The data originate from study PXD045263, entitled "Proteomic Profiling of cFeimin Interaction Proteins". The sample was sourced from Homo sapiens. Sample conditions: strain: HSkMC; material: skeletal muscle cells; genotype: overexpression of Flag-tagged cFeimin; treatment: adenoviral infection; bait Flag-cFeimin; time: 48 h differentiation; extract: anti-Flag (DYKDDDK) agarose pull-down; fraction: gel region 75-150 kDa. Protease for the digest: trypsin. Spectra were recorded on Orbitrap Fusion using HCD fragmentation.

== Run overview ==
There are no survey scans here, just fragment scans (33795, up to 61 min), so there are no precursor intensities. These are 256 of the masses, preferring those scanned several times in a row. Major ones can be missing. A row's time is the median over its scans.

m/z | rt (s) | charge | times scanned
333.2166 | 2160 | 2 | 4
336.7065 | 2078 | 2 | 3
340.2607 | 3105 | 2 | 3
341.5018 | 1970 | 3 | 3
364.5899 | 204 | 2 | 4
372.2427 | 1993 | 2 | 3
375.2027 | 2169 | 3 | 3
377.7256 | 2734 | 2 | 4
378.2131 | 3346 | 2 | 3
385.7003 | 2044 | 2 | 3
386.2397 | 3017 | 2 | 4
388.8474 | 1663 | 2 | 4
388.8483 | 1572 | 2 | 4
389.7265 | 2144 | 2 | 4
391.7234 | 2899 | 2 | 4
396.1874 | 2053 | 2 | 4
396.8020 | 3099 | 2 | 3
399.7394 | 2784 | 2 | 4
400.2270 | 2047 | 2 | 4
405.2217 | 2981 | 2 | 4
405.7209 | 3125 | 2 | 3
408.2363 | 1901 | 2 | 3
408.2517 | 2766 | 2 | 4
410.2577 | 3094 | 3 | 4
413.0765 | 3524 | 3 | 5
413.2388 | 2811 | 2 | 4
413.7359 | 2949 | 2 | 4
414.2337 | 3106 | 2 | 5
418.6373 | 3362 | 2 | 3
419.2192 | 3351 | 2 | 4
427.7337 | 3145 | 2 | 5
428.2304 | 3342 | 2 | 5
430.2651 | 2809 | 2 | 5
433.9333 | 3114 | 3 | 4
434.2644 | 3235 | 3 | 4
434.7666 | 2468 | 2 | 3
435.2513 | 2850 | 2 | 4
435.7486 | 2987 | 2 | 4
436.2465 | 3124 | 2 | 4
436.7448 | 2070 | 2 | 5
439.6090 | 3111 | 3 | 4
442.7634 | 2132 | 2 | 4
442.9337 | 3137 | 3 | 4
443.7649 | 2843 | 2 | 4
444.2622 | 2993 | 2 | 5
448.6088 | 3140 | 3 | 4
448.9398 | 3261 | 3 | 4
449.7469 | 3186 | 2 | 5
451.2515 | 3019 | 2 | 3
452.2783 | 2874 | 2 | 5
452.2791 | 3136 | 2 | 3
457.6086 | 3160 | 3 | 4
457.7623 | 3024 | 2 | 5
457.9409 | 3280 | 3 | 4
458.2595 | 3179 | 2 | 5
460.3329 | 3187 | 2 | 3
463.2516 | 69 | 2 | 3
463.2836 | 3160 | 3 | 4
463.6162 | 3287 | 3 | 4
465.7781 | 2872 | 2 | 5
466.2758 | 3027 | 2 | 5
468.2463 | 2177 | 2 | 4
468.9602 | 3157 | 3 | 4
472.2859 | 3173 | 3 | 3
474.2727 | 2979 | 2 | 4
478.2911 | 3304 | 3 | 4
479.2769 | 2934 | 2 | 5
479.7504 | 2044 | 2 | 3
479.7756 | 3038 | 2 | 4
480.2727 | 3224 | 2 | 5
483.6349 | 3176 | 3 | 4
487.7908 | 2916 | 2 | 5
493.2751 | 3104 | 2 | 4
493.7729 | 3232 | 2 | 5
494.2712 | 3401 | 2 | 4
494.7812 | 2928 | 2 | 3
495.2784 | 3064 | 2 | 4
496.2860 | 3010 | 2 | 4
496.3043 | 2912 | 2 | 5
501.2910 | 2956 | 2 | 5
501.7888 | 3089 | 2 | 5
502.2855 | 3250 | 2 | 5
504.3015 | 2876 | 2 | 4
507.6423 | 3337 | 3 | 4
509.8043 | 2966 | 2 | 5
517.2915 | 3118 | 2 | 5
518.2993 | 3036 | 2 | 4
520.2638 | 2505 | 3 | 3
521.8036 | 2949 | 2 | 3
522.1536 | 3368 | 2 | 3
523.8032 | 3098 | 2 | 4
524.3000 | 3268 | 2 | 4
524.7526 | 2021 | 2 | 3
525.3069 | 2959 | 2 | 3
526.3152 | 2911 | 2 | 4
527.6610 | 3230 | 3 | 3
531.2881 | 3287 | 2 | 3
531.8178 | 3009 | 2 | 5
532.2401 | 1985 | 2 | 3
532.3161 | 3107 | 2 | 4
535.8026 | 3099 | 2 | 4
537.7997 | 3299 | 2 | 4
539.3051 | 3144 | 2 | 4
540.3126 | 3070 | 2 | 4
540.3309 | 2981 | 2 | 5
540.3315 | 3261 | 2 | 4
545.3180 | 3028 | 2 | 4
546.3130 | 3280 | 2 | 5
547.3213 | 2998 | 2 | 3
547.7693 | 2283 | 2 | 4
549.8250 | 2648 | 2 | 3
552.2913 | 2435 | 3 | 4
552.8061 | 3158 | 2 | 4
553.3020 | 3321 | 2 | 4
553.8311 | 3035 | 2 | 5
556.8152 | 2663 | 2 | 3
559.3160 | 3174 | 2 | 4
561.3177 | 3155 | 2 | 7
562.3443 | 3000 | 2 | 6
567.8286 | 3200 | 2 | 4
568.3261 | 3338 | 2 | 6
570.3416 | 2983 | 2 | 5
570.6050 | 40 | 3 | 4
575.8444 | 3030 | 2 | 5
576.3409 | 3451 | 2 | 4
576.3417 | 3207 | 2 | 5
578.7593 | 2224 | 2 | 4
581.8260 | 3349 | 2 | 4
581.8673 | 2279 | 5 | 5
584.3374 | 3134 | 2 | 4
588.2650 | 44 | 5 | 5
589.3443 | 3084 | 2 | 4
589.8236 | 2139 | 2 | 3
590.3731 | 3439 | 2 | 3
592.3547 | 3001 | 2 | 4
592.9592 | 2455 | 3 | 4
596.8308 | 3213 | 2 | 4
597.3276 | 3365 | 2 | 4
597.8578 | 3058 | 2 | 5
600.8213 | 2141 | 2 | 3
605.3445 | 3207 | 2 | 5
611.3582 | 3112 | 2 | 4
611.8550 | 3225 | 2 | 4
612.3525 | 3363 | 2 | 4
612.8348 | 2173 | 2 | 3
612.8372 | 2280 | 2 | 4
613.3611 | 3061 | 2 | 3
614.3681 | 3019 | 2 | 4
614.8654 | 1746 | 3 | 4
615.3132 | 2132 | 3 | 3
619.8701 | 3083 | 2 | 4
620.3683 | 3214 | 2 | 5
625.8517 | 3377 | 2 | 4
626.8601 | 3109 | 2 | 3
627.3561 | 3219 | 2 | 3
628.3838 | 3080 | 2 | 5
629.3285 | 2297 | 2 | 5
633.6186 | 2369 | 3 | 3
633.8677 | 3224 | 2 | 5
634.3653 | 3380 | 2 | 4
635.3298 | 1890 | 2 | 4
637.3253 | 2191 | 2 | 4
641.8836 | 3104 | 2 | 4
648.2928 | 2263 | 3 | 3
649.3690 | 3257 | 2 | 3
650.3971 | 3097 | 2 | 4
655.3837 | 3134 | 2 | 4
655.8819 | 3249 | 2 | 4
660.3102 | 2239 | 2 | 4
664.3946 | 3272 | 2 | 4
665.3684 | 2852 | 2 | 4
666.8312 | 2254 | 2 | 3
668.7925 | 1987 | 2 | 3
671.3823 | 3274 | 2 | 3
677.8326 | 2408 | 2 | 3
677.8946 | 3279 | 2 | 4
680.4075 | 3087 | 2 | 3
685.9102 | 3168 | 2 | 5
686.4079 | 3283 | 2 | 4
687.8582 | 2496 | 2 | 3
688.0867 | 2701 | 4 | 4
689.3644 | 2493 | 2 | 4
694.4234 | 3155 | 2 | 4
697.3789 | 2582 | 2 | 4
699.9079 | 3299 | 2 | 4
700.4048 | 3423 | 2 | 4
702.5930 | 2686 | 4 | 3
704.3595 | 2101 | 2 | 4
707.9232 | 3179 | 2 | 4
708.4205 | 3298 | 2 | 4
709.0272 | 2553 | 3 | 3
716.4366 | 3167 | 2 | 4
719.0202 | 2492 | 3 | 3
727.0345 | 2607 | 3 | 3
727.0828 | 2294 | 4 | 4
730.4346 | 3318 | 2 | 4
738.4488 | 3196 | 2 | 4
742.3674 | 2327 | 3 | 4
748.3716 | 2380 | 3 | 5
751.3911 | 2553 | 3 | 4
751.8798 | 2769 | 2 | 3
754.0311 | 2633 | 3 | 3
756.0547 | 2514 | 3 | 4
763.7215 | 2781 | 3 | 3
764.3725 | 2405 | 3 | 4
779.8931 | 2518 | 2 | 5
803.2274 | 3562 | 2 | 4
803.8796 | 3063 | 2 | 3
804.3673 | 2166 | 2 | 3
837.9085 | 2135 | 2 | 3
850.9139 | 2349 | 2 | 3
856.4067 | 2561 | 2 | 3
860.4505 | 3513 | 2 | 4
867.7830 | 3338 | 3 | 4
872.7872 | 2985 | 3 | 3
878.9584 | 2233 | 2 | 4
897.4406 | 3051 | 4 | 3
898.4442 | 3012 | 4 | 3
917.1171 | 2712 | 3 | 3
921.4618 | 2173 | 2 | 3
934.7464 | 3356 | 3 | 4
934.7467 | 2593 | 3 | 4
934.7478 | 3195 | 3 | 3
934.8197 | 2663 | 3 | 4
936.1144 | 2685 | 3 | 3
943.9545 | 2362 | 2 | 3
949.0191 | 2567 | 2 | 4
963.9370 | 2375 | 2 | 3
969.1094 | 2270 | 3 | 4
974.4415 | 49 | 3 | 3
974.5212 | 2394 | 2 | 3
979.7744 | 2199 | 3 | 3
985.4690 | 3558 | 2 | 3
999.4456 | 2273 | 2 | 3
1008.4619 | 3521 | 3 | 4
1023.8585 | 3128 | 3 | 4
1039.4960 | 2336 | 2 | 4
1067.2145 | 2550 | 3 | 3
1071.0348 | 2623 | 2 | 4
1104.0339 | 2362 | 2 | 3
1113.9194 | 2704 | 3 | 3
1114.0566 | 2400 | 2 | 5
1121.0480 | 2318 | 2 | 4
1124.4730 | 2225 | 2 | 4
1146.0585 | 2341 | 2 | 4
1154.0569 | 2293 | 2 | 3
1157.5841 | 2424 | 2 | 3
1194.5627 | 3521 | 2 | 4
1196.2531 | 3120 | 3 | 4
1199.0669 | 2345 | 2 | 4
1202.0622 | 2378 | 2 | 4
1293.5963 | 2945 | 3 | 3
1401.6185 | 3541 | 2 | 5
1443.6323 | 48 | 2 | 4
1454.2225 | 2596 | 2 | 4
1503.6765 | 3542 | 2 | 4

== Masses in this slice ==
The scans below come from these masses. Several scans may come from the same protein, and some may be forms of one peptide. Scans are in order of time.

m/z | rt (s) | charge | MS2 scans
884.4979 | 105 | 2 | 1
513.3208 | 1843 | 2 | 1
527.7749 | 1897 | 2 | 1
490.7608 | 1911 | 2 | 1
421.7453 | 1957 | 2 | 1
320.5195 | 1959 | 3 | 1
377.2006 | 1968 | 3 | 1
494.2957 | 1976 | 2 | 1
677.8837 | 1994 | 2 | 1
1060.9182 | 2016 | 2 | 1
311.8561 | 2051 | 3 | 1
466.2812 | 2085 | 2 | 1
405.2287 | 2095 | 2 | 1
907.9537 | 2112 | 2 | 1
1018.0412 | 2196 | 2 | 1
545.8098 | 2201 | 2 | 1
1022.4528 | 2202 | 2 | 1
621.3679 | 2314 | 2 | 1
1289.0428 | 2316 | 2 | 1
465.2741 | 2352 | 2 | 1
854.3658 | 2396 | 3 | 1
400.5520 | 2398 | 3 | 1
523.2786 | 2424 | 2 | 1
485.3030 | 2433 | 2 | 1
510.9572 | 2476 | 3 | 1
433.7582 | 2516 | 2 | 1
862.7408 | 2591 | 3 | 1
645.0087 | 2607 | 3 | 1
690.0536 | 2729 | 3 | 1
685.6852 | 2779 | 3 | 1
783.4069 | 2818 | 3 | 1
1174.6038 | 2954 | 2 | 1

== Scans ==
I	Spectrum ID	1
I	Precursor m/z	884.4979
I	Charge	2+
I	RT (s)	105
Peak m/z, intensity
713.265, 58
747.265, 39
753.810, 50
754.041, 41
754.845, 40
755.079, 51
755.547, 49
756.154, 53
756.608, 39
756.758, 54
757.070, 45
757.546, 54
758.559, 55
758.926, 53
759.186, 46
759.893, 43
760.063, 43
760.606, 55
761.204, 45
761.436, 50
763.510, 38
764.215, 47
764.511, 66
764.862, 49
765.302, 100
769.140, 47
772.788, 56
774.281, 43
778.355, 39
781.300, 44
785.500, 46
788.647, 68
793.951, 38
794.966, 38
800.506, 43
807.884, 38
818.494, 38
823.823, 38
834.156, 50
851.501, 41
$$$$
Top hit: no peptide assigned

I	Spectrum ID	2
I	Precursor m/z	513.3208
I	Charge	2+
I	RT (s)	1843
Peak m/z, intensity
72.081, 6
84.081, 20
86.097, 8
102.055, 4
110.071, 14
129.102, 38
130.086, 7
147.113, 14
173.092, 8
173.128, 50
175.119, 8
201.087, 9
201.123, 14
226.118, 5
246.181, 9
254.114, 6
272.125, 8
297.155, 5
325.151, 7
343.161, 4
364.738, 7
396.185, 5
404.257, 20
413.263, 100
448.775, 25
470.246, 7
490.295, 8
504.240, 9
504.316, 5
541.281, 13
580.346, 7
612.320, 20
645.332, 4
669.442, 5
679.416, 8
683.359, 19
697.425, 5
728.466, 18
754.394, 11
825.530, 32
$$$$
Top hit: SLPPKKEVK, 99%
Peak assignments: 72.081 (imm(V)), 84.081 (imm(K-NH3)), 86.097 (imm(L/I)), 102.055 (imm(E)), 129.102 (y1-H2O), 130.086 (y1-NH3), 147.113 (y1), 173.128 (a2), 201.123 (b2), 246.181 (y2), 364.738 (y6^2), 404.257 (y7-H2O^2), 413.263 (y7^2), 504.316 (precursor-H2O^2), 580.346 (internal-PPKKE), 679.416 (internal-PPKKEV), 728.466 (y6)

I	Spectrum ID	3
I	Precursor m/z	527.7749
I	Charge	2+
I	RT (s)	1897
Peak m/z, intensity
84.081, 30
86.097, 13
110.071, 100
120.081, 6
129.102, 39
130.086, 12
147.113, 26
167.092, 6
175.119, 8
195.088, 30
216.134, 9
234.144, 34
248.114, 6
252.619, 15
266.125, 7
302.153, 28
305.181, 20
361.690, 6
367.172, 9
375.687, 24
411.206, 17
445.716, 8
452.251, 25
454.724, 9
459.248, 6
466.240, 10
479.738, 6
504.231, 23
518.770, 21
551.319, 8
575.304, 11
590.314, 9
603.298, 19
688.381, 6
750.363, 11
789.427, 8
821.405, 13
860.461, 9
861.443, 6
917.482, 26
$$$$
Top hit: HGATHVFASK, 99%
Peak assignments: 84.081 (imm(K-NH3)), 110.071 (imm(H)), 120.081 (imm(F)), 129.102 (y1-H2O), 130.086 (y1-NH3), 147.113 (y1), 167.092 (a2), 195.088 (b2), 216.134 (y2-H2O), 234.144 (y2), 248.114 (b3-H2O), 252.619 (b5^2), 266.125 (b3), 302.153 (b6^2), 305.181 (y3), 367.172 (b4), 375.687 (b7^2), 411.206 (b8^2), 445.716 (b9-H2O^2), 452.251 (y4), 454.724 (b9^2), 459.248 (y9^2), 504.231 (b5), 518.770 (precursor-H2O^2), 551.319 (y5), 575.304 (a6), 603.298 (b6), 688.381 (y6), 750.363 (b7), 789.427 (y7), 821.405 (b8), 860.461 (y8), 917.482 (y9)

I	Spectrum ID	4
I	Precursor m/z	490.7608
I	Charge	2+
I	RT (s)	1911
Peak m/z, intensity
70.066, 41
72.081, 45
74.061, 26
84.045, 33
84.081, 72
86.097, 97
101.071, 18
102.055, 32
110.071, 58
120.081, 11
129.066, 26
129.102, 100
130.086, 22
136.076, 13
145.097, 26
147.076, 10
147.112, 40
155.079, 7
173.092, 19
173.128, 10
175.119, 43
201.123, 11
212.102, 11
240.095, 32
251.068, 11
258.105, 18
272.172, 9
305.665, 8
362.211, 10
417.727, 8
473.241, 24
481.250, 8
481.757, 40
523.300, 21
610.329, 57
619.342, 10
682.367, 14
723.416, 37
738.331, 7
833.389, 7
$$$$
Top hit: EQLSGYKR, 95%
Peak assignments: 84.045 (imm(E-H2O)), 84.081 (imm(K-NH3)), 86.097 (imm(L/I)), 101.071 (imm(Q)), 102.055 (a1), 136.076 (imm(Y)), 175.119 (y1), 240.095 (b2-H2O), 258.105 (b2), 305.665 (y5^2), 362.211 (y6^2), 417.727 (y7-NH3^2), 481.757 (precursor-H2O^2), 523.300 (y4), 610.329 (y5), 723.416 (y6)

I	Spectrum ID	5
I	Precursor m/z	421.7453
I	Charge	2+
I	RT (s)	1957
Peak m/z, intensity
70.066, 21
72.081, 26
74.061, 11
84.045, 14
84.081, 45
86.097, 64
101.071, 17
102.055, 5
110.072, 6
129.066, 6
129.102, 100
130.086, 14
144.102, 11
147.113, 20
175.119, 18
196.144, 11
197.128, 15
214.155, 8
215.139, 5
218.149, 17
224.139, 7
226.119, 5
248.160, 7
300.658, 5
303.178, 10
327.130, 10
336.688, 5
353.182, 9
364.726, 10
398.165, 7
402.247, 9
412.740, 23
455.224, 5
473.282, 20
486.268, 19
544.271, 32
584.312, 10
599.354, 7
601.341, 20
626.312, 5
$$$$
Top hit: QLQAVQR, 99%
Peak assignments: 72.081 (imm(V)), 84.045 (imm(Q-NH3)), 86.097 (imm(L/I)), 101.071 (a1), 175.119 (y1), 214.155 (a2), 224.139 (b2-H2O), 303.178 (y2), 353.182 (b3-NH3), 402.247 (y3), 412.740 (precursor-H2O^2), 473.282 (y4), 584.312 (y5-NH3), 601.341 (y5)

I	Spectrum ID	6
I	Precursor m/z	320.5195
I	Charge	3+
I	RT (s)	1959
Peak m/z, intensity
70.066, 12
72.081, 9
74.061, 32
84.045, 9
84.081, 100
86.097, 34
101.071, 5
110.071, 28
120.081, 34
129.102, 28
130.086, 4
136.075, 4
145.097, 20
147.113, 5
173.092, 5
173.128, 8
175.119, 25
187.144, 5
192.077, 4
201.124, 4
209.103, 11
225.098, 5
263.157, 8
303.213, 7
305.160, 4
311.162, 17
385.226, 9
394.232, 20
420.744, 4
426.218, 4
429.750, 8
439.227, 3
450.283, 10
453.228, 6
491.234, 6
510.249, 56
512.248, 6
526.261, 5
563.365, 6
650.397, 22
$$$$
Top hit: TAHSLFKR, 99%
Peak assignments: 74.061 (a1), 84.081 (imm(K-NH3)), 86.097 (imm(L/I)), 110.071 (imm(H)), 120.081 (imm(F)), 145.097 (a2), 173.092 (b2), 173.128 (internal-SL-CO), 175.119 (y1), 201.124 (internal-SL), 209.103 (internal-AH), 225.098 (internal-HS), 263.157 (y6^3), 303.213 (y2), 385.226 (y6-H2O^2), 394.232 (y6^2), 420.744 (y7-H2O^2), 429.750 (y7^2), 450.283 (y3), 563.365 (y4), 650.397 (y5)

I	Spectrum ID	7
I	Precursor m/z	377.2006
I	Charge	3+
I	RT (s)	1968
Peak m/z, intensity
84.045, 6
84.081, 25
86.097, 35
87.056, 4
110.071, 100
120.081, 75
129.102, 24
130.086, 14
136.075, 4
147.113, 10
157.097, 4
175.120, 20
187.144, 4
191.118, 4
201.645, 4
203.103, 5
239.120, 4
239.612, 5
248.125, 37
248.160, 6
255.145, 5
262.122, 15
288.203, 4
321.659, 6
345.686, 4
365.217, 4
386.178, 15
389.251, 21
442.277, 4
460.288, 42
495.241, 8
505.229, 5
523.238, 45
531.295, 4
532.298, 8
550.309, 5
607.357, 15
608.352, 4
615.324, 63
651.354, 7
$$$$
Top hit: NRDHFATIR, 99%
Peak assignments: 86.097 (imm(L/I)), 87.056 (a1), 110.071 (imm(H)), 120.081 (imm(F)), 175.120 (y1), 262.122 (b4^2), 288.203 (y2), 386.178 (b3), 389.251 (y3), 442.277 (y4-H2O), 460.288 (y4), 495.241 (a4), 505.229 (b4-H2O), 523.238 (b4), 607.357 (y5)

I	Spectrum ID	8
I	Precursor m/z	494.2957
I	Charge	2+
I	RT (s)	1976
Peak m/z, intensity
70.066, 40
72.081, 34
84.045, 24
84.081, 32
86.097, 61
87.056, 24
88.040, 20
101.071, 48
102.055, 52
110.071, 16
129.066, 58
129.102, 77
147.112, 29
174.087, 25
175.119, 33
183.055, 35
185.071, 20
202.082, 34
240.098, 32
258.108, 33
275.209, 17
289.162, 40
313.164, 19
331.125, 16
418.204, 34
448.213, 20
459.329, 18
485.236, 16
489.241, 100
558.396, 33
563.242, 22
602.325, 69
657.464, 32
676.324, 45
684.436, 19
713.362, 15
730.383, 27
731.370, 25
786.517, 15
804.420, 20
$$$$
Top hit: NSEVVAIKK, 99%
Peak assignments: 72.081 (imm(V)), 84.045 (imm(E-H2O)), 84.081 (imm(K-NH3)), 86.097 (imm(L/I)), 87.056 (a1), 102.055 (imm(E)), 129.102 (y1-H2O), 147.112 (y1), 174.087 (a2), 202.082 (b2), 275.209 (y2), 331.125 (b3), 459.329 (y4), 558.396 (y5), 657.464 (y6), 786.517 (y7)

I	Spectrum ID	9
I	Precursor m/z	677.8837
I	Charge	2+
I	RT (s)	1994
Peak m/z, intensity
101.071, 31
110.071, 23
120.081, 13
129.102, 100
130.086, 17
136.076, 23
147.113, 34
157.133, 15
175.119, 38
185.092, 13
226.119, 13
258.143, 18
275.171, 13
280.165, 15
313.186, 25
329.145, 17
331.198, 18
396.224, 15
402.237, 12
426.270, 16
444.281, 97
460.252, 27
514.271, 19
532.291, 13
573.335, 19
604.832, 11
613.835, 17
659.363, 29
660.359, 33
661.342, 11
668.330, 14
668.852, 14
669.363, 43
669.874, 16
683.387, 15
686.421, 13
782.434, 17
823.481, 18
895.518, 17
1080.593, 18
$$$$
Top hit: KFQQHILGQQK, 99%
Peak assignments: 101.071 (imm(Q)), 110.071 (imm(H)), 120.081 (imm(F)), 129.102 (y1-H2O), 130.086 (y1-NH3), 147.113 (y1), 258.143 (y2-NH3), 275.171 (y2), 460.252 (y4), 514.271 (b4-H2O), 532.291 (b4), 573.335 (y5), 604.832 (b10^2), 613.835 (y10^2), 669.363 (precursor-NH3^2), 686.421 (y6), 782.434 (b6), 823.481 (y7), 895.518 (b7), 1080.593 (b9)

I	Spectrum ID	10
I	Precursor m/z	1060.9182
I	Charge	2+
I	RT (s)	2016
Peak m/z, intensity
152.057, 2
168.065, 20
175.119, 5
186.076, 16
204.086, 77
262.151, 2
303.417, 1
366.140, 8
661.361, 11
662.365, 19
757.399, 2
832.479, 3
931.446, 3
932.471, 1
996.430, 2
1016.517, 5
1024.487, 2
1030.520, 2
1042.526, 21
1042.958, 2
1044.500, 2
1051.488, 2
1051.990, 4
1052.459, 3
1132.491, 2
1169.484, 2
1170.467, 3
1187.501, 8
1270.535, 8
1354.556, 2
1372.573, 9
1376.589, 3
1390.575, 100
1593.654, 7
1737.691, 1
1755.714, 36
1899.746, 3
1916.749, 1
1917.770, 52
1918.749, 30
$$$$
Top hit: no reliable match

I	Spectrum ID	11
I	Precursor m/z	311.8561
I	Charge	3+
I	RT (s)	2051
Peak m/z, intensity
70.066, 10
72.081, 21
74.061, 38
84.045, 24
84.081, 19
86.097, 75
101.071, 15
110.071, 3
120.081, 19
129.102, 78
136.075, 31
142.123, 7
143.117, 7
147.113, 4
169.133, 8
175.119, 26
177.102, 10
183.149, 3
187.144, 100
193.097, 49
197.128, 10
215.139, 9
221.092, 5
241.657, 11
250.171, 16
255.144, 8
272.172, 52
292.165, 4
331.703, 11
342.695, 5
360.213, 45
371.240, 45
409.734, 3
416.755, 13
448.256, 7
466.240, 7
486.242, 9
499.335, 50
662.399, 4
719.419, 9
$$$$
Top hit: TIGYKVPR, 99%
Peak assignments: 70.066 (imm(P)), 72.081 (imm(V)), 74.061 (a1), 84.081 (imm(K-NH3)), 86.097 (imm(L/I)), 136.075 (imm(Y)), 175.119 (y1), 187.144 (a2), 193.097 (internal-GY-CO), 197.128 (b2-H2O), 215.139 (b2), 221.092 (internal-GY), 241.657 (y4-NH3^2), 250.171 (y4^2), 255.144 (y2-NH3), 272.172 (y2), 292.165 (internal-YK), 360.213 (y6^2), 371.240 (y3), 416.755 (y7^2), 448.256 (internal-GYKV), 499.335 (y4), 719.419 (y6)

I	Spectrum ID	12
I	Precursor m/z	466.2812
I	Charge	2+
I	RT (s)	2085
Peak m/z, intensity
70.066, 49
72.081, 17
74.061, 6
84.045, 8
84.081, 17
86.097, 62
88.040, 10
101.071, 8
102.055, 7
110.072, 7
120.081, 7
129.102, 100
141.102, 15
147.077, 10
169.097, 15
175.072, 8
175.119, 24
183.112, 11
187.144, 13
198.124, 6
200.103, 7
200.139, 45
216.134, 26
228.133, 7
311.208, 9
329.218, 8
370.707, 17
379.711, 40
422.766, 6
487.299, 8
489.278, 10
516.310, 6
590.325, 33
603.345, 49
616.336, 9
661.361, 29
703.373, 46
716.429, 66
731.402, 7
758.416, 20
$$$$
Top hit: SKLSEIVR, 99%
Peak assignments: 72.081 (imm(V)), 84.045 (imm(E-H2O)), 84.081 (imm(K-NH3)), 86.097 (imm(L/I)), 102.055 (imm(E)), 175.119 (y1), 198.124 (b2-H2O), 216.134 (b2), 311.208 (b3-H2O), 329.218 (b3), 422.766 (y7^2), 516.310 (y4), 603.345 (y5), 716.429 (y6)

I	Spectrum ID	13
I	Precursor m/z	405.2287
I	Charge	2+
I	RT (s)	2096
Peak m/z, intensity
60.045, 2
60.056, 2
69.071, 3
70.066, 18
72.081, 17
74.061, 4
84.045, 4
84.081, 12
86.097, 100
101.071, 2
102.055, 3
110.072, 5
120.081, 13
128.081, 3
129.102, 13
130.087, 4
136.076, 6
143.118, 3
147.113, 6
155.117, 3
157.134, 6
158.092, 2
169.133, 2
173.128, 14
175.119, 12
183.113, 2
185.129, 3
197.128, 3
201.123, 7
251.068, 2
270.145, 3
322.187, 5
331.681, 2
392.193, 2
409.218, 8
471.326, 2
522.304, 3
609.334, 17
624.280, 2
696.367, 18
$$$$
Top hit: ISSIYAR, 99%
Peak assignments: 60.045 (imm(S)), 86.097 (imm(L/I)), 136.076 (imm(Y)), 158.092 (y1-NH3), 173.128 (a2), 175.119 (y1), 183.113 (b2-H2O), 201.123 (b2), 270.145 (b3-H2O), 392.193 (y3-NH3), 409.218 (y3), 522.304 (y4), 609.334 (y5), 696.367 (y6)

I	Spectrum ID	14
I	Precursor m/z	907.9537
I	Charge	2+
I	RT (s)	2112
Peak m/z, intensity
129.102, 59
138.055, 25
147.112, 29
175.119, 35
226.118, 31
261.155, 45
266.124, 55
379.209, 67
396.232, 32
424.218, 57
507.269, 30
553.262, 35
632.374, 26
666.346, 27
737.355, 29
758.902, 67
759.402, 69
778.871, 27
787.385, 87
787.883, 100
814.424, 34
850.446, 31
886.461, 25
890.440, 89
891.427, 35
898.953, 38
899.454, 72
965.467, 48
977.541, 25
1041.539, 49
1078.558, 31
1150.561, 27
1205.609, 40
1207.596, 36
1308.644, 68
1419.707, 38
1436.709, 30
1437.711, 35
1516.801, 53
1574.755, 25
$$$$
Top hit: LQHQTELGNQLEYNK, 99%
Peak assignments: 129.102 (y1-H2O), 147.112 (y1), 261.155 (y2), 266.124 (internal-QH), 379.209 (b3), 424.218 (y3), 507.269 (b4), 553.262 (y4), 666.346 (y5), 737.355 (b6), 778.871 (y13-NH3^2), 787.385 (y13^2), 787.883 (y13^2+i), 850.446 (b7), 890.440 (b8-NH3), 891.427 (y7-NH3), 898.953 (precursor-H2O^2), 899.454 (precursor-NH3^2), 965.467 (y8), 1078.558 (y9), 1207.596 (y10), 1308.644 (y11), 1436.709 (y12), 1437.711 (y12+i)

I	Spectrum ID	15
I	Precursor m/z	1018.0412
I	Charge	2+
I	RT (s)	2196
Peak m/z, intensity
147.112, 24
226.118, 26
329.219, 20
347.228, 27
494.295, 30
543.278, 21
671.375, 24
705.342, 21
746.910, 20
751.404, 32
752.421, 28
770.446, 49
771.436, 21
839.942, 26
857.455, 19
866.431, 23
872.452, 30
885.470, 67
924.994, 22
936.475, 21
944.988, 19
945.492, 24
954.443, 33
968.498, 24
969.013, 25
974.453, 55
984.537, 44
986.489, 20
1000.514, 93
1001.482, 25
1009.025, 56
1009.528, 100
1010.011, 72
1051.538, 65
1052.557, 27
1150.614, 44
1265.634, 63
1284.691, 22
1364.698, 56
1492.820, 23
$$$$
Top hit: VSGLGEKVDVGKDQEFTVK, 99%
Peak assignments: 147.112 (y1), 226.118 (b3-H2O), 329.219 (y3-H2O), 347.228 (y3), 494.295 (y4), 543.278 (b6), 671.375 (b7), 746.910 (y13^2), 751.404 (y6), 752.421 (b8-H2O), 770.446 (b8), 839.942 (y15^2), 866.431 (y7), 885.470 (b9), 924.994 (y17^2), 936.475 (b18-NH3^2), 944.988 (b18^2), 945.492 (b18^2+i), 968.498 (y18^2), 984.537 (b10), 1009.025 (precursor-H2O^2), 1009.528 (precursor-NH3^2), 1051.538 (y9), 1150.614 (y10), 1265.634 (y11), 1284.691 (b13), 1364.698 (y12), 1492.820 (y13)

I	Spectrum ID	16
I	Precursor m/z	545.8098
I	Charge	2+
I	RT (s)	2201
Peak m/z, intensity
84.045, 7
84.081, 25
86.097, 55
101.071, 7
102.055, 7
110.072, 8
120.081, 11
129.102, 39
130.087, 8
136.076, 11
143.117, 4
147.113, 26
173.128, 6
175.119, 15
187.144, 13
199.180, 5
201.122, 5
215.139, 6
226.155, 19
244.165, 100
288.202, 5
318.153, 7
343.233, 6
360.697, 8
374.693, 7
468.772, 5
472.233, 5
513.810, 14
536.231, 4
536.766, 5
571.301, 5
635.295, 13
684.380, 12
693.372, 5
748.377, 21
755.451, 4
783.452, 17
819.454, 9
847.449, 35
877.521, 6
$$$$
Top hit: PGPHM[Oxidation]VLVPK, 75%; alternatively P[Oxidation]GPHMVLVPK, 10%; alternatively PGP[Oxidation]HMVLVPK, 5%; alternatively PGPH[Oxidation]MVLVPK, 5%
Positional isomers that this scan does not fully resolve.
Peak assignments for the leading candidate: 84.081 (imm(K-NH3)), 86.097 (imm(L/I)), 110.072 (imm(H)), 129.102 (y1-H2O), 130.087 (y1-NH3), 147.113 (y1), 226.155 (y2-H2O), 244.165 (y2), 318.153 (b6^2), 343.233 (y3), 374.693 (b7^2), 468.772 (y8^2), 472.233 (b5-CH4SO), 513.810 (precursor-CH4SO^2), 536.231 (b5), 571.301 (b6-CH4SO), 635.295 (b6), 684.380 (b7-CH4SO), 693.372 (internal-PHM[Oxidation]VLV), 748.377 (b7), 783.452 (b8-CH4SO), 819.454 (a8), 847.449 (b8)

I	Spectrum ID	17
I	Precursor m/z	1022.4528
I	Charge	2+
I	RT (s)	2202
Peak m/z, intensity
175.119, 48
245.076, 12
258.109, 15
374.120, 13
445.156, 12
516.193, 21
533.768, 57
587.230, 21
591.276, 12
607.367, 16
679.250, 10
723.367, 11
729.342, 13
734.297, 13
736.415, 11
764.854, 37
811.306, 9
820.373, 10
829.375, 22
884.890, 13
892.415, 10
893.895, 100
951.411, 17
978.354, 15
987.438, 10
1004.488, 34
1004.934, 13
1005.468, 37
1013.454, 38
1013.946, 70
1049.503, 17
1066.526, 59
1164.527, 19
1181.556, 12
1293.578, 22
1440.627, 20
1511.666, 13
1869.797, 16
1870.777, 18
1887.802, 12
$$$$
Top hit: AADEEAFEDNSEEYIRR, 99%
Peak assignments: 175.119 (y1), 245.076 (internal-DE), 258.109 (b3), 374.120 (internal-DEE), 445.156 (internal-ADEE), 516.193 (b5), 533.768 (y8^2), 587.230 (b6), 591.276 (y9^2), 607.367 (y4), 729.342 (y11^2), 734.297 (b7), 736.415 (y5), 764.854 (y12^2), 820.373 (y13-H2O^2), 829.375 (y13^2), 884.890 (y14-H2O^2), 893.895 (y14^2), 951.411 (y15^2), 1049.503 (y8-NH3), 1066.526 (y8), 1164.527 (y9-NH3), 1181.556 (y9), 1293.578 (y10-NH3), 1440.627 (y11-NH3), 1511.666 (y12-NH3)

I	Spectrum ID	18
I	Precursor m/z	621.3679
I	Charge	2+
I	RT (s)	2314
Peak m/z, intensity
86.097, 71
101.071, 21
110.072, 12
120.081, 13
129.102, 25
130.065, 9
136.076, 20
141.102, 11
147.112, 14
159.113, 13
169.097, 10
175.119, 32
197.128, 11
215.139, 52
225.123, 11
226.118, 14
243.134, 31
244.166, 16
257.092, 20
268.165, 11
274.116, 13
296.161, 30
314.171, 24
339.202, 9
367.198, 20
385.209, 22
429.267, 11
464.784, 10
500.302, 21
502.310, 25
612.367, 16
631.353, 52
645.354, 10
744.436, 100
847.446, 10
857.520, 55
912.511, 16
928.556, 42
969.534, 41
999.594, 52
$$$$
Top hit: ELAALLEAQKR, 99%
Peak assignments: 86.097 (imm(L/I)), 101.071 (imm(Q)), 175.119 (y1), 215.139 (a2), 225.123 (b2-H2O), 243.134 (b2), 296.161 (b3-H2O), 314.171 (b3), 367.198 (b4-H2O), 385.209 (b4), 429.267 (y7^2), 464.784 (y8^2), 500.302 (y9^2), 502.310 (y4), 631.353 (y5), 744.436 (y6), 857.520 (y7), 928.556 (y8), 999.594 (y9)

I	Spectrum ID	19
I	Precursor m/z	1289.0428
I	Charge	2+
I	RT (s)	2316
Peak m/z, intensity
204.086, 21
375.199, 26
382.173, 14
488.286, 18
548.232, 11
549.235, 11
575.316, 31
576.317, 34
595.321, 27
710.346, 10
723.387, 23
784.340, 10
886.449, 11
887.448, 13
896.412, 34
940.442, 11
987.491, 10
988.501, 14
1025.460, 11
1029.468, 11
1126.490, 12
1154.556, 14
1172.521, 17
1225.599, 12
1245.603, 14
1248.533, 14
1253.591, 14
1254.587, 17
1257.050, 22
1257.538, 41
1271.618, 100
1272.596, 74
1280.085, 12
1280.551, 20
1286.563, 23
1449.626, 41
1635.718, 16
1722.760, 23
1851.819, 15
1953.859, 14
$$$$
Top hit: NFTM[Oxidation]DTESSVYNFEGEDYREK, 99%
Peak assignments: 595.321 (y4), 710.346 (y5), 896.412 (y7), 1025.460 (y8), 1172.521 (y9), 1286.563 (y10), 1449.626 (y11), 1635.718 (y13), 1722.760 (y14), 1851.819 (y15)

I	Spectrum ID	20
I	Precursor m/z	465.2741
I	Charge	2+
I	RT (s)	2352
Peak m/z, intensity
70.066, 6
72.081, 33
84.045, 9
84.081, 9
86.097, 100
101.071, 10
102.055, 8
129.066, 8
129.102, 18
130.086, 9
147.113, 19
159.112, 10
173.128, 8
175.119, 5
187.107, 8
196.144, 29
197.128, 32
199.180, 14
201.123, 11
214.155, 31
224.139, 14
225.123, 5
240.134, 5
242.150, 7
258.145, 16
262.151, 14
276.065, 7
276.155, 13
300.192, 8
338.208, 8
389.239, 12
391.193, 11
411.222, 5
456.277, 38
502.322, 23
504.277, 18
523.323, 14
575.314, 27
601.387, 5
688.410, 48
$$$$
Top hit: QLLALESR, 99%
Peak assignments: 84.045 (imm(E-H2O)), 86.097 (imm(L/I)), 101.071 (a1), 102.055 (imm(E)), 175.119 (y1), 214.155 (a2), 224.139 (b2-H2O), 225.123 (b2-NH3), 242.150 (b2), 262.151 (y2), 338.208 (b3-NH3), 391.193 (y3), 504.277 (y4), 575.314 (y5)

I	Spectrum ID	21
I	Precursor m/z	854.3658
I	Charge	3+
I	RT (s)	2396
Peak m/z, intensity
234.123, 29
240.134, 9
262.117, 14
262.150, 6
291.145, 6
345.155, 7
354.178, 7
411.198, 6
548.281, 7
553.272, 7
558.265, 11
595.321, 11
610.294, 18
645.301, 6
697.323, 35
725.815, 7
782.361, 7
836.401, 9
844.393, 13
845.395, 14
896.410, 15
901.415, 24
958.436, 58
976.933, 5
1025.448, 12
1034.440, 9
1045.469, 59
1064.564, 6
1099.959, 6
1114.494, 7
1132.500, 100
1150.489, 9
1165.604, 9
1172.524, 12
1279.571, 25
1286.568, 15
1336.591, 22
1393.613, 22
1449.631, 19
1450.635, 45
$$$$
Against scan 19, this peptide measures about 16.00 Da lighter. Shared peaks include scan 19's y4, y7, y8, y9, y10 and y11.
Top hit: NFTMDTESSVYNFEGEDYREK, 99%
Peak assignments: 234.123 (a2), 262.117 (b2), 345.155 (b3-H2O), 411.198 (y6-H2O^2), 595.321 (y4), 896.410 (y7), 976.933 (y16^2), 1025.448 (y8), 1034.440 (y17^2), 1099.959 (y18^2), 1150.489 (y19^2), 1172.524 (y9), 1286.568 (y10), 1449.631 (y11)
Probable co-eluting peptide: GSLGGGFSSGGFSGGSFSR [z=2] - 262.150 (y2), 553.272 (y5), 610.294 (y6), 697.323 (y7), 844.393 (y8), 901.415 (y9), 958.436 (y10), 1045.469 (y11), 1132.500 (y12), 1279.571 (y13), 1336.591 (y14), 1393.613 (y15), 1450.635 (y16)

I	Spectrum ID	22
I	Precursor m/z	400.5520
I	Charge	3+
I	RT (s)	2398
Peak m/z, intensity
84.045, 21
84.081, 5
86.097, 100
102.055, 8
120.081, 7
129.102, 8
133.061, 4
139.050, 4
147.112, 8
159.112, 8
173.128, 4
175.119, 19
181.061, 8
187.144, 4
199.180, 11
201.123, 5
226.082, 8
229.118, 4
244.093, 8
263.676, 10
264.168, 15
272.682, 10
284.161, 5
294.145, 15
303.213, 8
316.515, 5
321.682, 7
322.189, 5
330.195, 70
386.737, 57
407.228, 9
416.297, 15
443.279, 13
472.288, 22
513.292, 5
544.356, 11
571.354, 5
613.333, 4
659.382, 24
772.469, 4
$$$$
Top hit: YLTYDQLRK, 99%
Peak assignments: 84.045 (imm(Q-NH3)), 84.081 (imm(K-NH3)), 86.097 (imm(L/I)), 129.102 (y1-H2O), 147.112 (y1), 244.093 (internal-DQ), 264.168 (y4-NH3^2), 272.682 (y4^2), 303.213 (y2), 321.682 (y5-NH3^2), 330.195 (y5^2), 416.297 (y3), 544.356 (y4), 659.382 (y5)

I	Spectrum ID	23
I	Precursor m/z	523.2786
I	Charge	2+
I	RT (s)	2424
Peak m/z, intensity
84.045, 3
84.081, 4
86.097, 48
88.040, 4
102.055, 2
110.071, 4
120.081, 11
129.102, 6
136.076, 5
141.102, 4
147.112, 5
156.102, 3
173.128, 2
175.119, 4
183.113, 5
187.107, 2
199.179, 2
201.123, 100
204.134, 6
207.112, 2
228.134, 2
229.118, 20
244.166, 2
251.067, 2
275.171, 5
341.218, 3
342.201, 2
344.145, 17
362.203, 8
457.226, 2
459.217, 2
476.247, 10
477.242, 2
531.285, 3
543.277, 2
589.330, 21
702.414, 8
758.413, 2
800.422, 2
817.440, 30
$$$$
Top hit: DIDILNSAGK, 99%
Peak assignments: 84.081 (imm(K-NH3)), 86.097 (imm(L/I)), 88.040 (a1), 129.102 (y1-H2O), 147.112 (y1), 187.107 (y2-NH3), 201.123 (a2), 204.134 (y2), 228.134 (internal-LN), 229.118 (b2), 275.171 (y3), 341.218 (internal-ILN), 342.201 (internal-IDI), 344.145 (b3), 362.203 (y4), 457.226 (b4), 459.217 (y5-NH3), 476.247 (y5), 589.330 (y6), 702.414 (y7), 817.440 (y8)

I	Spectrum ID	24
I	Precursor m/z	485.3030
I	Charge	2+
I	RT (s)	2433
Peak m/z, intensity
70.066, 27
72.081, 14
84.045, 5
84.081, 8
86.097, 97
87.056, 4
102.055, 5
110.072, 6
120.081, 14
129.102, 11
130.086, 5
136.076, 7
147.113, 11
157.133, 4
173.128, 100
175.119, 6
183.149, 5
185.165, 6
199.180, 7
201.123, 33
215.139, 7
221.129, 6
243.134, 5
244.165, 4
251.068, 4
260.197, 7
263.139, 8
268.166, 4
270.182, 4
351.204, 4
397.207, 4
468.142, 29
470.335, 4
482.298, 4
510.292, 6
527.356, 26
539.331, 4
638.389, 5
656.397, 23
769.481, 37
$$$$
Top hit: SIIEGPIIK, 99%
Peak assignments: 70.066 (imm(P)), 84.045 (imm(E-H2O)), 84.081 (imm(K-NH3)), 86.097 (imm(L/I)), 102.055 (imm(E)), 129.102 (y1-H2O), 130.086 (y1-NH3), 147.113 (y1), 173.128 (a2), 201.123 (b2), 215.139 (internal-IE-CO), 243.134 (internal-IE), 260.197 (y2), 268.166 (internal-GPI), 397.207 (internal-IEGP), 470.335 (y4), 527.356 (y5), 638.389 (y6-H2O), 656.397 (y6), 769.481 (y7)

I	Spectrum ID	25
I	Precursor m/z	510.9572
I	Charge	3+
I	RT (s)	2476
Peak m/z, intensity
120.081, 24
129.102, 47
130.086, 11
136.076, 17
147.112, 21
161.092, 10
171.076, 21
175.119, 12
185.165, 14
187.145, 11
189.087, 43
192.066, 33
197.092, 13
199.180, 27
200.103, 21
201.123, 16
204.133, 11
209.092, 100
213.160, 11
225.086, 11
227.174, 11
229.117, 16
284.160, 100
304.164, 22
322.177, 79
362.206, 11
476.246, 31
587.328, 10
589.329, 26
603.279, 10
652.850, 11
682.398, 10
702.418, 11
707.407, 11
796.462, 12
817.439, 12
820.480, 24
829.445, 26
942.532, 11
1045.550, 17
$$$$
Compared with scan 23, the neutral mass is about 485.31 Da heavier. Recurring here: that scan's y1, y2, y4, y5, y6, y7 and y8. Shifted by that mass: scan 23's b3 to 829.445 (b7 here), b4 to 942.532 (b8 here).
Top hit: ILMKDIDILNSAGK, 99%
Peak assignments: 129.102 (y1-H2O), 130.086 (y1-NH3), 147.112 (y1), 199.180 (a2), 204.133 (y2), 227.174 (b2), 362.206 (y4), 476.246 (y5), 587.328 (y11^2), 589.329 (y6), 652.850 (y12^2), 702.418 (y7), 817.439 (y8), 829.445 (b7), 942.532 (b8), 1045.550 (y10)

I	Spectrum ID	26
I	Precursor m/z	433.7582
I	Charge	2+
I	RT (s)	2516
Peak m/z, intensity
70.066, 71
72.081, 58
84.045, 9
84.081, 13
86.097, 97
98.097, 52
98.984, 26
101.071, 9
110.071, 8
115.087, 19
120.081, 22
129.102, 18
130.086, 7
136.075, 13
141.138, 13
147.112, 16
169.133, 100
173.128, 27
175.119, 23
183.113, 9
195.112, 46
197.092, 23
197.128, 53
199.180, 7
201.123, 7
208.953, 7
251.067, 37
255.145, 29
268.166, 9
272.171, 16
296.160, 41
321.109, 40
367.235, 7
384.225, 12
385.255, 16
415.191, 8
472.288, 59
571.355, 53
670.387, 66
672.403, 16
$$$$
Top hit: PPTVSPIR, 95%
Peak assignments: 70.066 (imm(P)), 72.081 (imm(V)), 86.097 (imm(L/I)), 173.128 (internal-TV-CO), 175.119 (y1), 183.113 (internal-TV-H2O), 195.112 (b2), 201.123 (internal-TV), 268.166 (a3), 296.160 (b3), 385.255 (y3), 472.288 (y4), 571.355 (y5), 672.403 (y6)

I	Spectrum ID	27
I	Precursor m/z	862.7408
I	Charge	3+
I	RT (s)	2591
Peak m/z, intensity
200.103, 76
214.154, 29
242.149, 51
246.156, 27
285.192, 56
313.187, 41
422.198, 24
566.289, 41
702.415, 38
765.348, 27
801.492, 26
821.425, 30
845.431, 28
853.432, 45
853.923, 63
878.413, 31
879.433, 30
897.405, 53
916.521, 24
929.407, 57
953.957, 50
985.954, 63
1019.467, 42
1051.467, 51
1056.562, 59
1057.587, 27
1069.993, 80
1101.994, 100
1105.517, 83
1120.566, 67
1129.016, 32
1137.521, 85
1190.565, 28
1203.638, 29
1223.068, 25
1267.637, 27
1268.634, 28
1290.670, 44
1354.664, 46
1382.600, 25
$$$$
Top hit: AAGLATMISTMRPDIDNM[Oxidation]DEYVR, 80%; alternatively AAGLATMISTM[Oxidation]RPDIDNMDEYVR, 5%
Positional isomers that this scan does not fully resolve.
Peak assignments for the leading candidate: 200.103 (b3), 285.192 (a4), 313.187 (b4), 566.289 (y4), 897.405 (y15-CH4SO^2), 929.407 (y15^2), 953.957 (y16-CH4SO^2), 985.954 (y16^2), 1019.467 (y17-CH4SO^2), 1051.467 (y17^2), 1069.993 (y18-CH4SO^2), 1101.994 (y18^2), 1105.517 (y19-CH4SO^2), 1129.016 (y19-NH3^2), 1137.521 (y19^2), 1382.600 (y11)
Probable co-eluting peptide: QLQSFGM[Oxidation]DVTLLEAR [z=2] - 242.149 (b2), 246.156 (y2), 702.415 (y6), 1120.566 (y10), 1267.637 (y11), 1354.664 (y12)

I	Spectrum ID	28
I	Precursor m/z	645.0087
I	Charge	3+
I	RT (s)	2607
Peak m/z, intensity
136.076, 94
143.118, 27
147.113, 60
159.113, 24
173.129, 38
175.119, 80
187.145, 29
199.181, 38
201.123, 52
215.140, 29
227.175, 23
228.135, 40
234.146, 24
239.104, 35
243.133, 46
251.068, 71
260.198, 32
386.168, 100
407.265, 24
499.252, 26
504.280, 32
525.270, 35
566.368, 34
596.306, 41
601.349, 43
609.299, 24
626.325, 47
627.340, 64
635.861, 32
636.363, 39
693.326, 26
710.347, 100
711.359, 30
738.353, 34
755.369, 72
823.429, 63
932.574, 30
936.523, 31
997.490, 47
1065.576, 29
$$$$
Top hit: QQLQQELELLNAYQSK, 99%
Peak assignments: 136.076 (imm(Y)), 147.113 (y1), 199.181 (internal-LL-CO), 215.140 (internal-EL-CO), 227.175 (internal-LL), 228.135 (internal-LN), 234.146 (y2), 243.133 (internal-EL), 386.168 (internal-QQE), 499.252 (internal-LQQE), 525.270 (y4), 596.306 (y5), 609.299 (b5-NH3), 626.325 (b5), 693.326 (y6-NH3), 710.347 (y6), 738.353 (b6-NH3), 755.369 (b6), 823.429 (y7), 936.523 (y8), 997.490 (b8), 1065.576 (y9)

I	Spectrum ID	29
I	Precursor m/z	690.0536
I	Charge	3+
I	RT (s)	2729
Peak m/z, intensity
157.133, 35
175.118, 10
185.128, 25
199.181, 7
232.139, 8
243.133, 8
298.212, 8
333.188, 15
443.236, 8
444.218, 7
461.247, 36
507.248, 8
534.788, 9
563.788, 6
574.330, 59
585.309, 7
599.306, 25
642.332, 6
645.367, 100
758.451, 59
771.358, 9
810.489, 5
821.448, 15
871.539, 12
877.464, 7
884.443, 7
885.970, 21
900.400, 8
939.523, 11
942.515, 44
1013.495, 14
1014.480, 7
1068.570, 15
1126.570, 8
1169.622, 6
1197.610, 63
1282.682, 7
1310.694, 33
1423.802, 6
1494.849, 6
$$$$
Top hit: ALLEQRVEEELLALQTGR, 99%
Peak assignments: 157.133 (a2), 175.118 (y1), 185.128 (b2), 232.139 (y2), 243.133 (internal-LE), 298.212 (b3), 333.188 (y3), 443.236 (y4-H2O), 444.218 (y4-NH3), 461.247 (y4), 534.788 (b9^2), 574.330 (y5), 599.306 (b10^2), 645.367 (y6), 758.451 (y7), 810.489 (b7), 821.448 (y14^2), 871.539 (y8), 877.464 (y15-NH3^2), 885.970 (y15^2), 939.523 (b8), 942.515 (y16^2), 1068.570 (b9), 1169.622 (a10), 1197.610 (b10), 1310.694 (b11)

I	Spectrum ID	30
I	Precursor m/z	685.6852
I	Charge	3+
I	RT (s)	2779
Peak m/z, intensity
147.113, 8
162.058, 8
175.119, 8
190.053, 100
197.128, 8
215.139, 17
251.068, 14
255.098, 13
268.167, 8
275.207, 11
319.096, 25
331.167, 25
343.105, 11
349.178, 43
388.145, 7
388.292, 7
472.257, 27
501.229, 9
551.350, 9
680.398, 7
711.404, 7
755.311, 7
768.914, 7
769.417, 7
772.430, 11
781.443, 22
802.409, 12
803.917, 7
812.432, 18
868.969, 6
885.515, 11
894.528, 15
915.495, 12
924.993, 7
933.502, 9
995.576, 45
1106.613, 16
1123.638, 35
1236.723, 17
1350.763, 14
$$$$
Top hit: [Acetyl]-M[Oxidation]ELSDANLQTLTEYLKK, 99%
Peak assignments: 147.113 (y1), 162.058 (a1), 190.053 (b1), 197.128 (internal-TL-H2O), 215.139 (internal-TL), 255.098 (b2-CH4SO), 275.207 (y2), 319.096 (b2), 388.145 (internal-SDAN), 388.292 (y3), 551.350 (y4), 680.398 (y5), 711.404 (y12^2), 768.914 (y13^2), 769.417 (y13^2+i), 781.443 (y6), 803.917 (y14-NH3^2), 812.432 (y14^2), 868.969 (y15^2), 894.528 (y7), 924.993 (y16-NH3^2), 933.502 (y16^2), 995.576 (y8), 1106.613 (y9-NH3), 1123.638 (y9), 1236.723 (y10), 1350.763 (y11)

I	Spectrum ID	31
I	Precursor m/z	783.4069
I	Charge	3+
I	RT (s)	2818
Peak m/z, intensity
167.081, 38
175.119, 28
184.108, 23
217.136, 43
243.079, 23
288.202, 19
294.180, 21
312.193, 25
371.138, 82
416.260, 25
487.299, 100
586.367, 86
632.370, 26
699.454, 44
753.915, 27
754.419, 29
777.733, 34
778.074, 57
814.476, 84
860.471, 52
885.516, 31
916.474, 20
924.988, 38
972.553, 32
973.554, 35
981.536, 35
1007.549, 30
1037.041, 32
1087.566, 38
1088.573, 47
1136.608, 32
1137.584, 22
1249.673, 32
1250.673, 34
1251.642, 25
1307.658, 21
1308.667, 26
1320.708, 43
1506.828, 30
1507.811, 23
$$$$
Top hit: [Gln->pyro-Glu]-QM[Oxidation]QLENVSVALEFLDRESIK, 90%
Peak assignments: 632.370 (y5), 753.915 (y13^2), 754.419 (y13^2+i), 777.733 (precursor-NH3^3), 778.074 (precursor-NH3^3+i), 860.471 (y7), 916.474 (y16-NH3^2), 924.988 (y16^2), 981.536 (y17^2), 1007.549 (y8), 1037.041 (y18-NH3^2), 1136.608 (y9), 1249.673 (y10), 1250.673 (y10+i), 1320.708 (y11), 1506.828 (y13)
Probable co-eluting peptide: MLPTIIADNAGYDSADLVAQLR [z=3] - 175.119 (y1), 288.202 (y2), 416.260 (y3), 487.299 (y4), 586.367 (y5), 699.454 (y6), 814.476 (y7), 885.516 (y8), 972.553 (y9), 1087.566 (y10), 1307.658 (y12)

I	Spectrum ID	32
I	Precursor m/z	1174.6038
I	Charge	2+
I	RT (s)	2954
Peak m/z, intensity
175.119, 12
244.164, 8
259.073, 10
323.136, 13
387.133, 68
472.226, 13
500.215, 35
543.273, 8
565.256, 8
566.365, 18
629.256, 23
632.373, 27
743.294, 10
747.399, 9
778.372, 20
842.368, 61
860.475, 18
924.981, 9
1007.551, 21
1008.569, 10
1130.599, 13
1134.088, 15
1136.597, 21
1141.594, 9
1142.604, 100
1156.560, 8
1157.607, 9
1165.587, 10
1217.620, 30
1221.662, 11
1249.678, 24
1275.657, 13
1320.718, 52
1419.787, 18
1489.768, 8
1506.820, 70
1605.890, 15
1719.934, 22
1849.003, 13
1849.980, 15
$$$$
Same neutral mass as scan 31, in a different charge state, but 2 min later. The peaks in common include that scan's y5, y7, y8, y9, y10, y11, y13 and y16^2.
Top hit: [Gln->pyro-Glu]-QM[Oxidation]QLENVSVALEFLDRESIK, 99%
Peak assignments: 259.073 (b2), 323.136 (b3-CH4SO), 387.133 (b3), 472.226 (a4), 500.215 (b4), 629.256 (b5), 632.373 (y5), 743.294 (b6), 747.399 (y6), 778.372 (b7-CH4SO), 842.368 (b7), 860.475 (y7), 924.981 (y16^2), 1007.551 (y8), 1136.597 (y9), 1165.587 (precursor-H2O^2), 1249.678 (y10), 1320.718 (y11), 1419.787 (y12), 1489.768 (y13-NH3), 1506.820 (y13), 1605.890 (y14), 1719.934 (y15), 1849.003 (y16)

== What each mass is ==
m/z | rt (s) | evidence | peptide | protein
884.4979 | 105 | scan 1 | unassigned | -
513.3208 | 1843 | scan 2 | SLPPKKEVK | SMARCA5
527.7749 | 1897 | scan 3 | HGATHVFASK | SMARCA5 (or a close relative)
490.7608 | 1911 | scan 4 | EQLSGYKR | TAOK2 (or a close relative)
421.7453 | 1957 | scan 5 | QLQAVQR | TAOK2 (or a close relative)
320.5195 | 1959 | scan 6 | TAHSLFKR | CSE1L
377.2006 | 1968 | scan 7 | NRDHFATIR | TAOK2 (or a close relative)
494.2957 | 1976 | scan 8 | NSEVVAIKK | TAOK2 (or a close relative)
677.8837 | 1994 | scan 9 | KFQQHILGQQK | TAOK2 (or a close relative)
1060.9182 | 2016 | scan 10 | unassigned | -
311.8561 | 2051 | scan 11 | TIGYKVPR | SMARCA5 (or a close relative)
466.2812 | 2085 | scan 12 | SKLSEIVR | SMARCA5 (or a close relative)
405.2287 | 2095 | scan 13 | ISSIYAR | SMC1A
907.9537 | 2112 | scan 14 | LQHQTELGNQLEYNK | TAOK2 (or a close relative)
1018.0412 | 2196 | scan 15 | VSGLGEKVDVGKDQEFTVK | FLNA
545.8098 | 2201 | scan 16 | PGPHM[Oxidation]VLVPK (site uncertain) | SMARCA5 (or a close relative)
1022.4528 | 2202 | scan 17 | AADEEAFEDNSEEYIRR | CSE1L
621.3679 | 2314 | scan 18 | ELAALLEAQKR | TAOK2 (or a close relative)
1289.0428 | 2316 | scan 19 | NFTM[Oxidation]DTESSVYNFEGEDYREK | SMARCA5
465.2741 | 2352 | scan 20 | QLLALESR | TAOK2 (or a close relative)
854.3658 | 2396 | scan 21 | NFTMDTESSVYNFEGEDYREK | SMARCA5
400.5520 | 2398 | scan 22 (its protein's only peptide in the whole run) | YLTYDQLRK | ELOA2 (rests on one peptide)
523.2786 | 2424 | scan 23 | DIDILNSAGK | SMARCA5
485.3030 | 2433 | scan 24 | SIIEGPIIK | SMCHD1
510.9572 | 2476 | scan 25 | ILMKDIDILNSAGK | SMARCA5
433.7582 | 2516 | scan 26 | PPTVSPIR | NOP2
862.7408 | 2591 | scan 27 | AAGLATMISTMRPDIDNM[Oxidation]DEYVR (site uncertain) | SF3B1
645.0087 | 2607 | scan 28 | QQLQQELELLNAYQSK | TAOK2
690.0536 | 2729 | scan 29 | ALLEQRVEEELLALQTGR | TAOK2
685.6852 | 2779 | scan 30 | [Acetyl]-M[Oxidation]ELSDANLQTLTEYLKK | CSE1L
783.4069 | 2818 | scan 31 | [Gln->pyro-Glu]-QM[Oxidation]QLENVSVALEFLDRESIK | FLNA (or a close relative)
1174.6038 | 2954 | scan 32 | [Gln->pyro-Glu]-QM[Oxidation]QLENVSVALEFLDRESIK | FLNA (or a close relative)

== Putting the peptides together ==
- Scans 2, 3, 11, 12, 16, 19, 21, 23 and 25: 8 peptides of SWI/SNF-related matrix-associated actin-dependent regulator of chromatin subfamily A member 5 (SMARCA5, O60264). These scans cover residues 229-238, 318-325, 403-411, 427-440, 656-665, 702-722 and 795-802 of its 1052 residues. 4 of the peptides could also come from a close relative.
- Scans 4, 5, 7, 8, 9, 14, 18, 20, 28 and 29: 10 peptides of Isoform 2 of Serine/threonine-protein kinase TAO2 (TAOK2, Q9UL54-2). These scans cover residues 50-58, 462-470, 490-497, 505-512, 563-573, 575-585, 694-700, 708-722, 831-846 and 871-888 of its 1049 residues. 8 of the peptides could also come from a close relative.
- Scans 6, 17 and 30: 3 peptides of Exportin-2 (CSE1L, P55060). These scans cover residues 1-17, 152-159 and 356-372 of its 971 residues.
- Scans 15, 31 and 32: 2 peptides of Filamin-A (FLNA, P21333). These scans cover residues 101-120 and 976-994 of its 2647 residues. 1 of the peptides could also come from a close relative.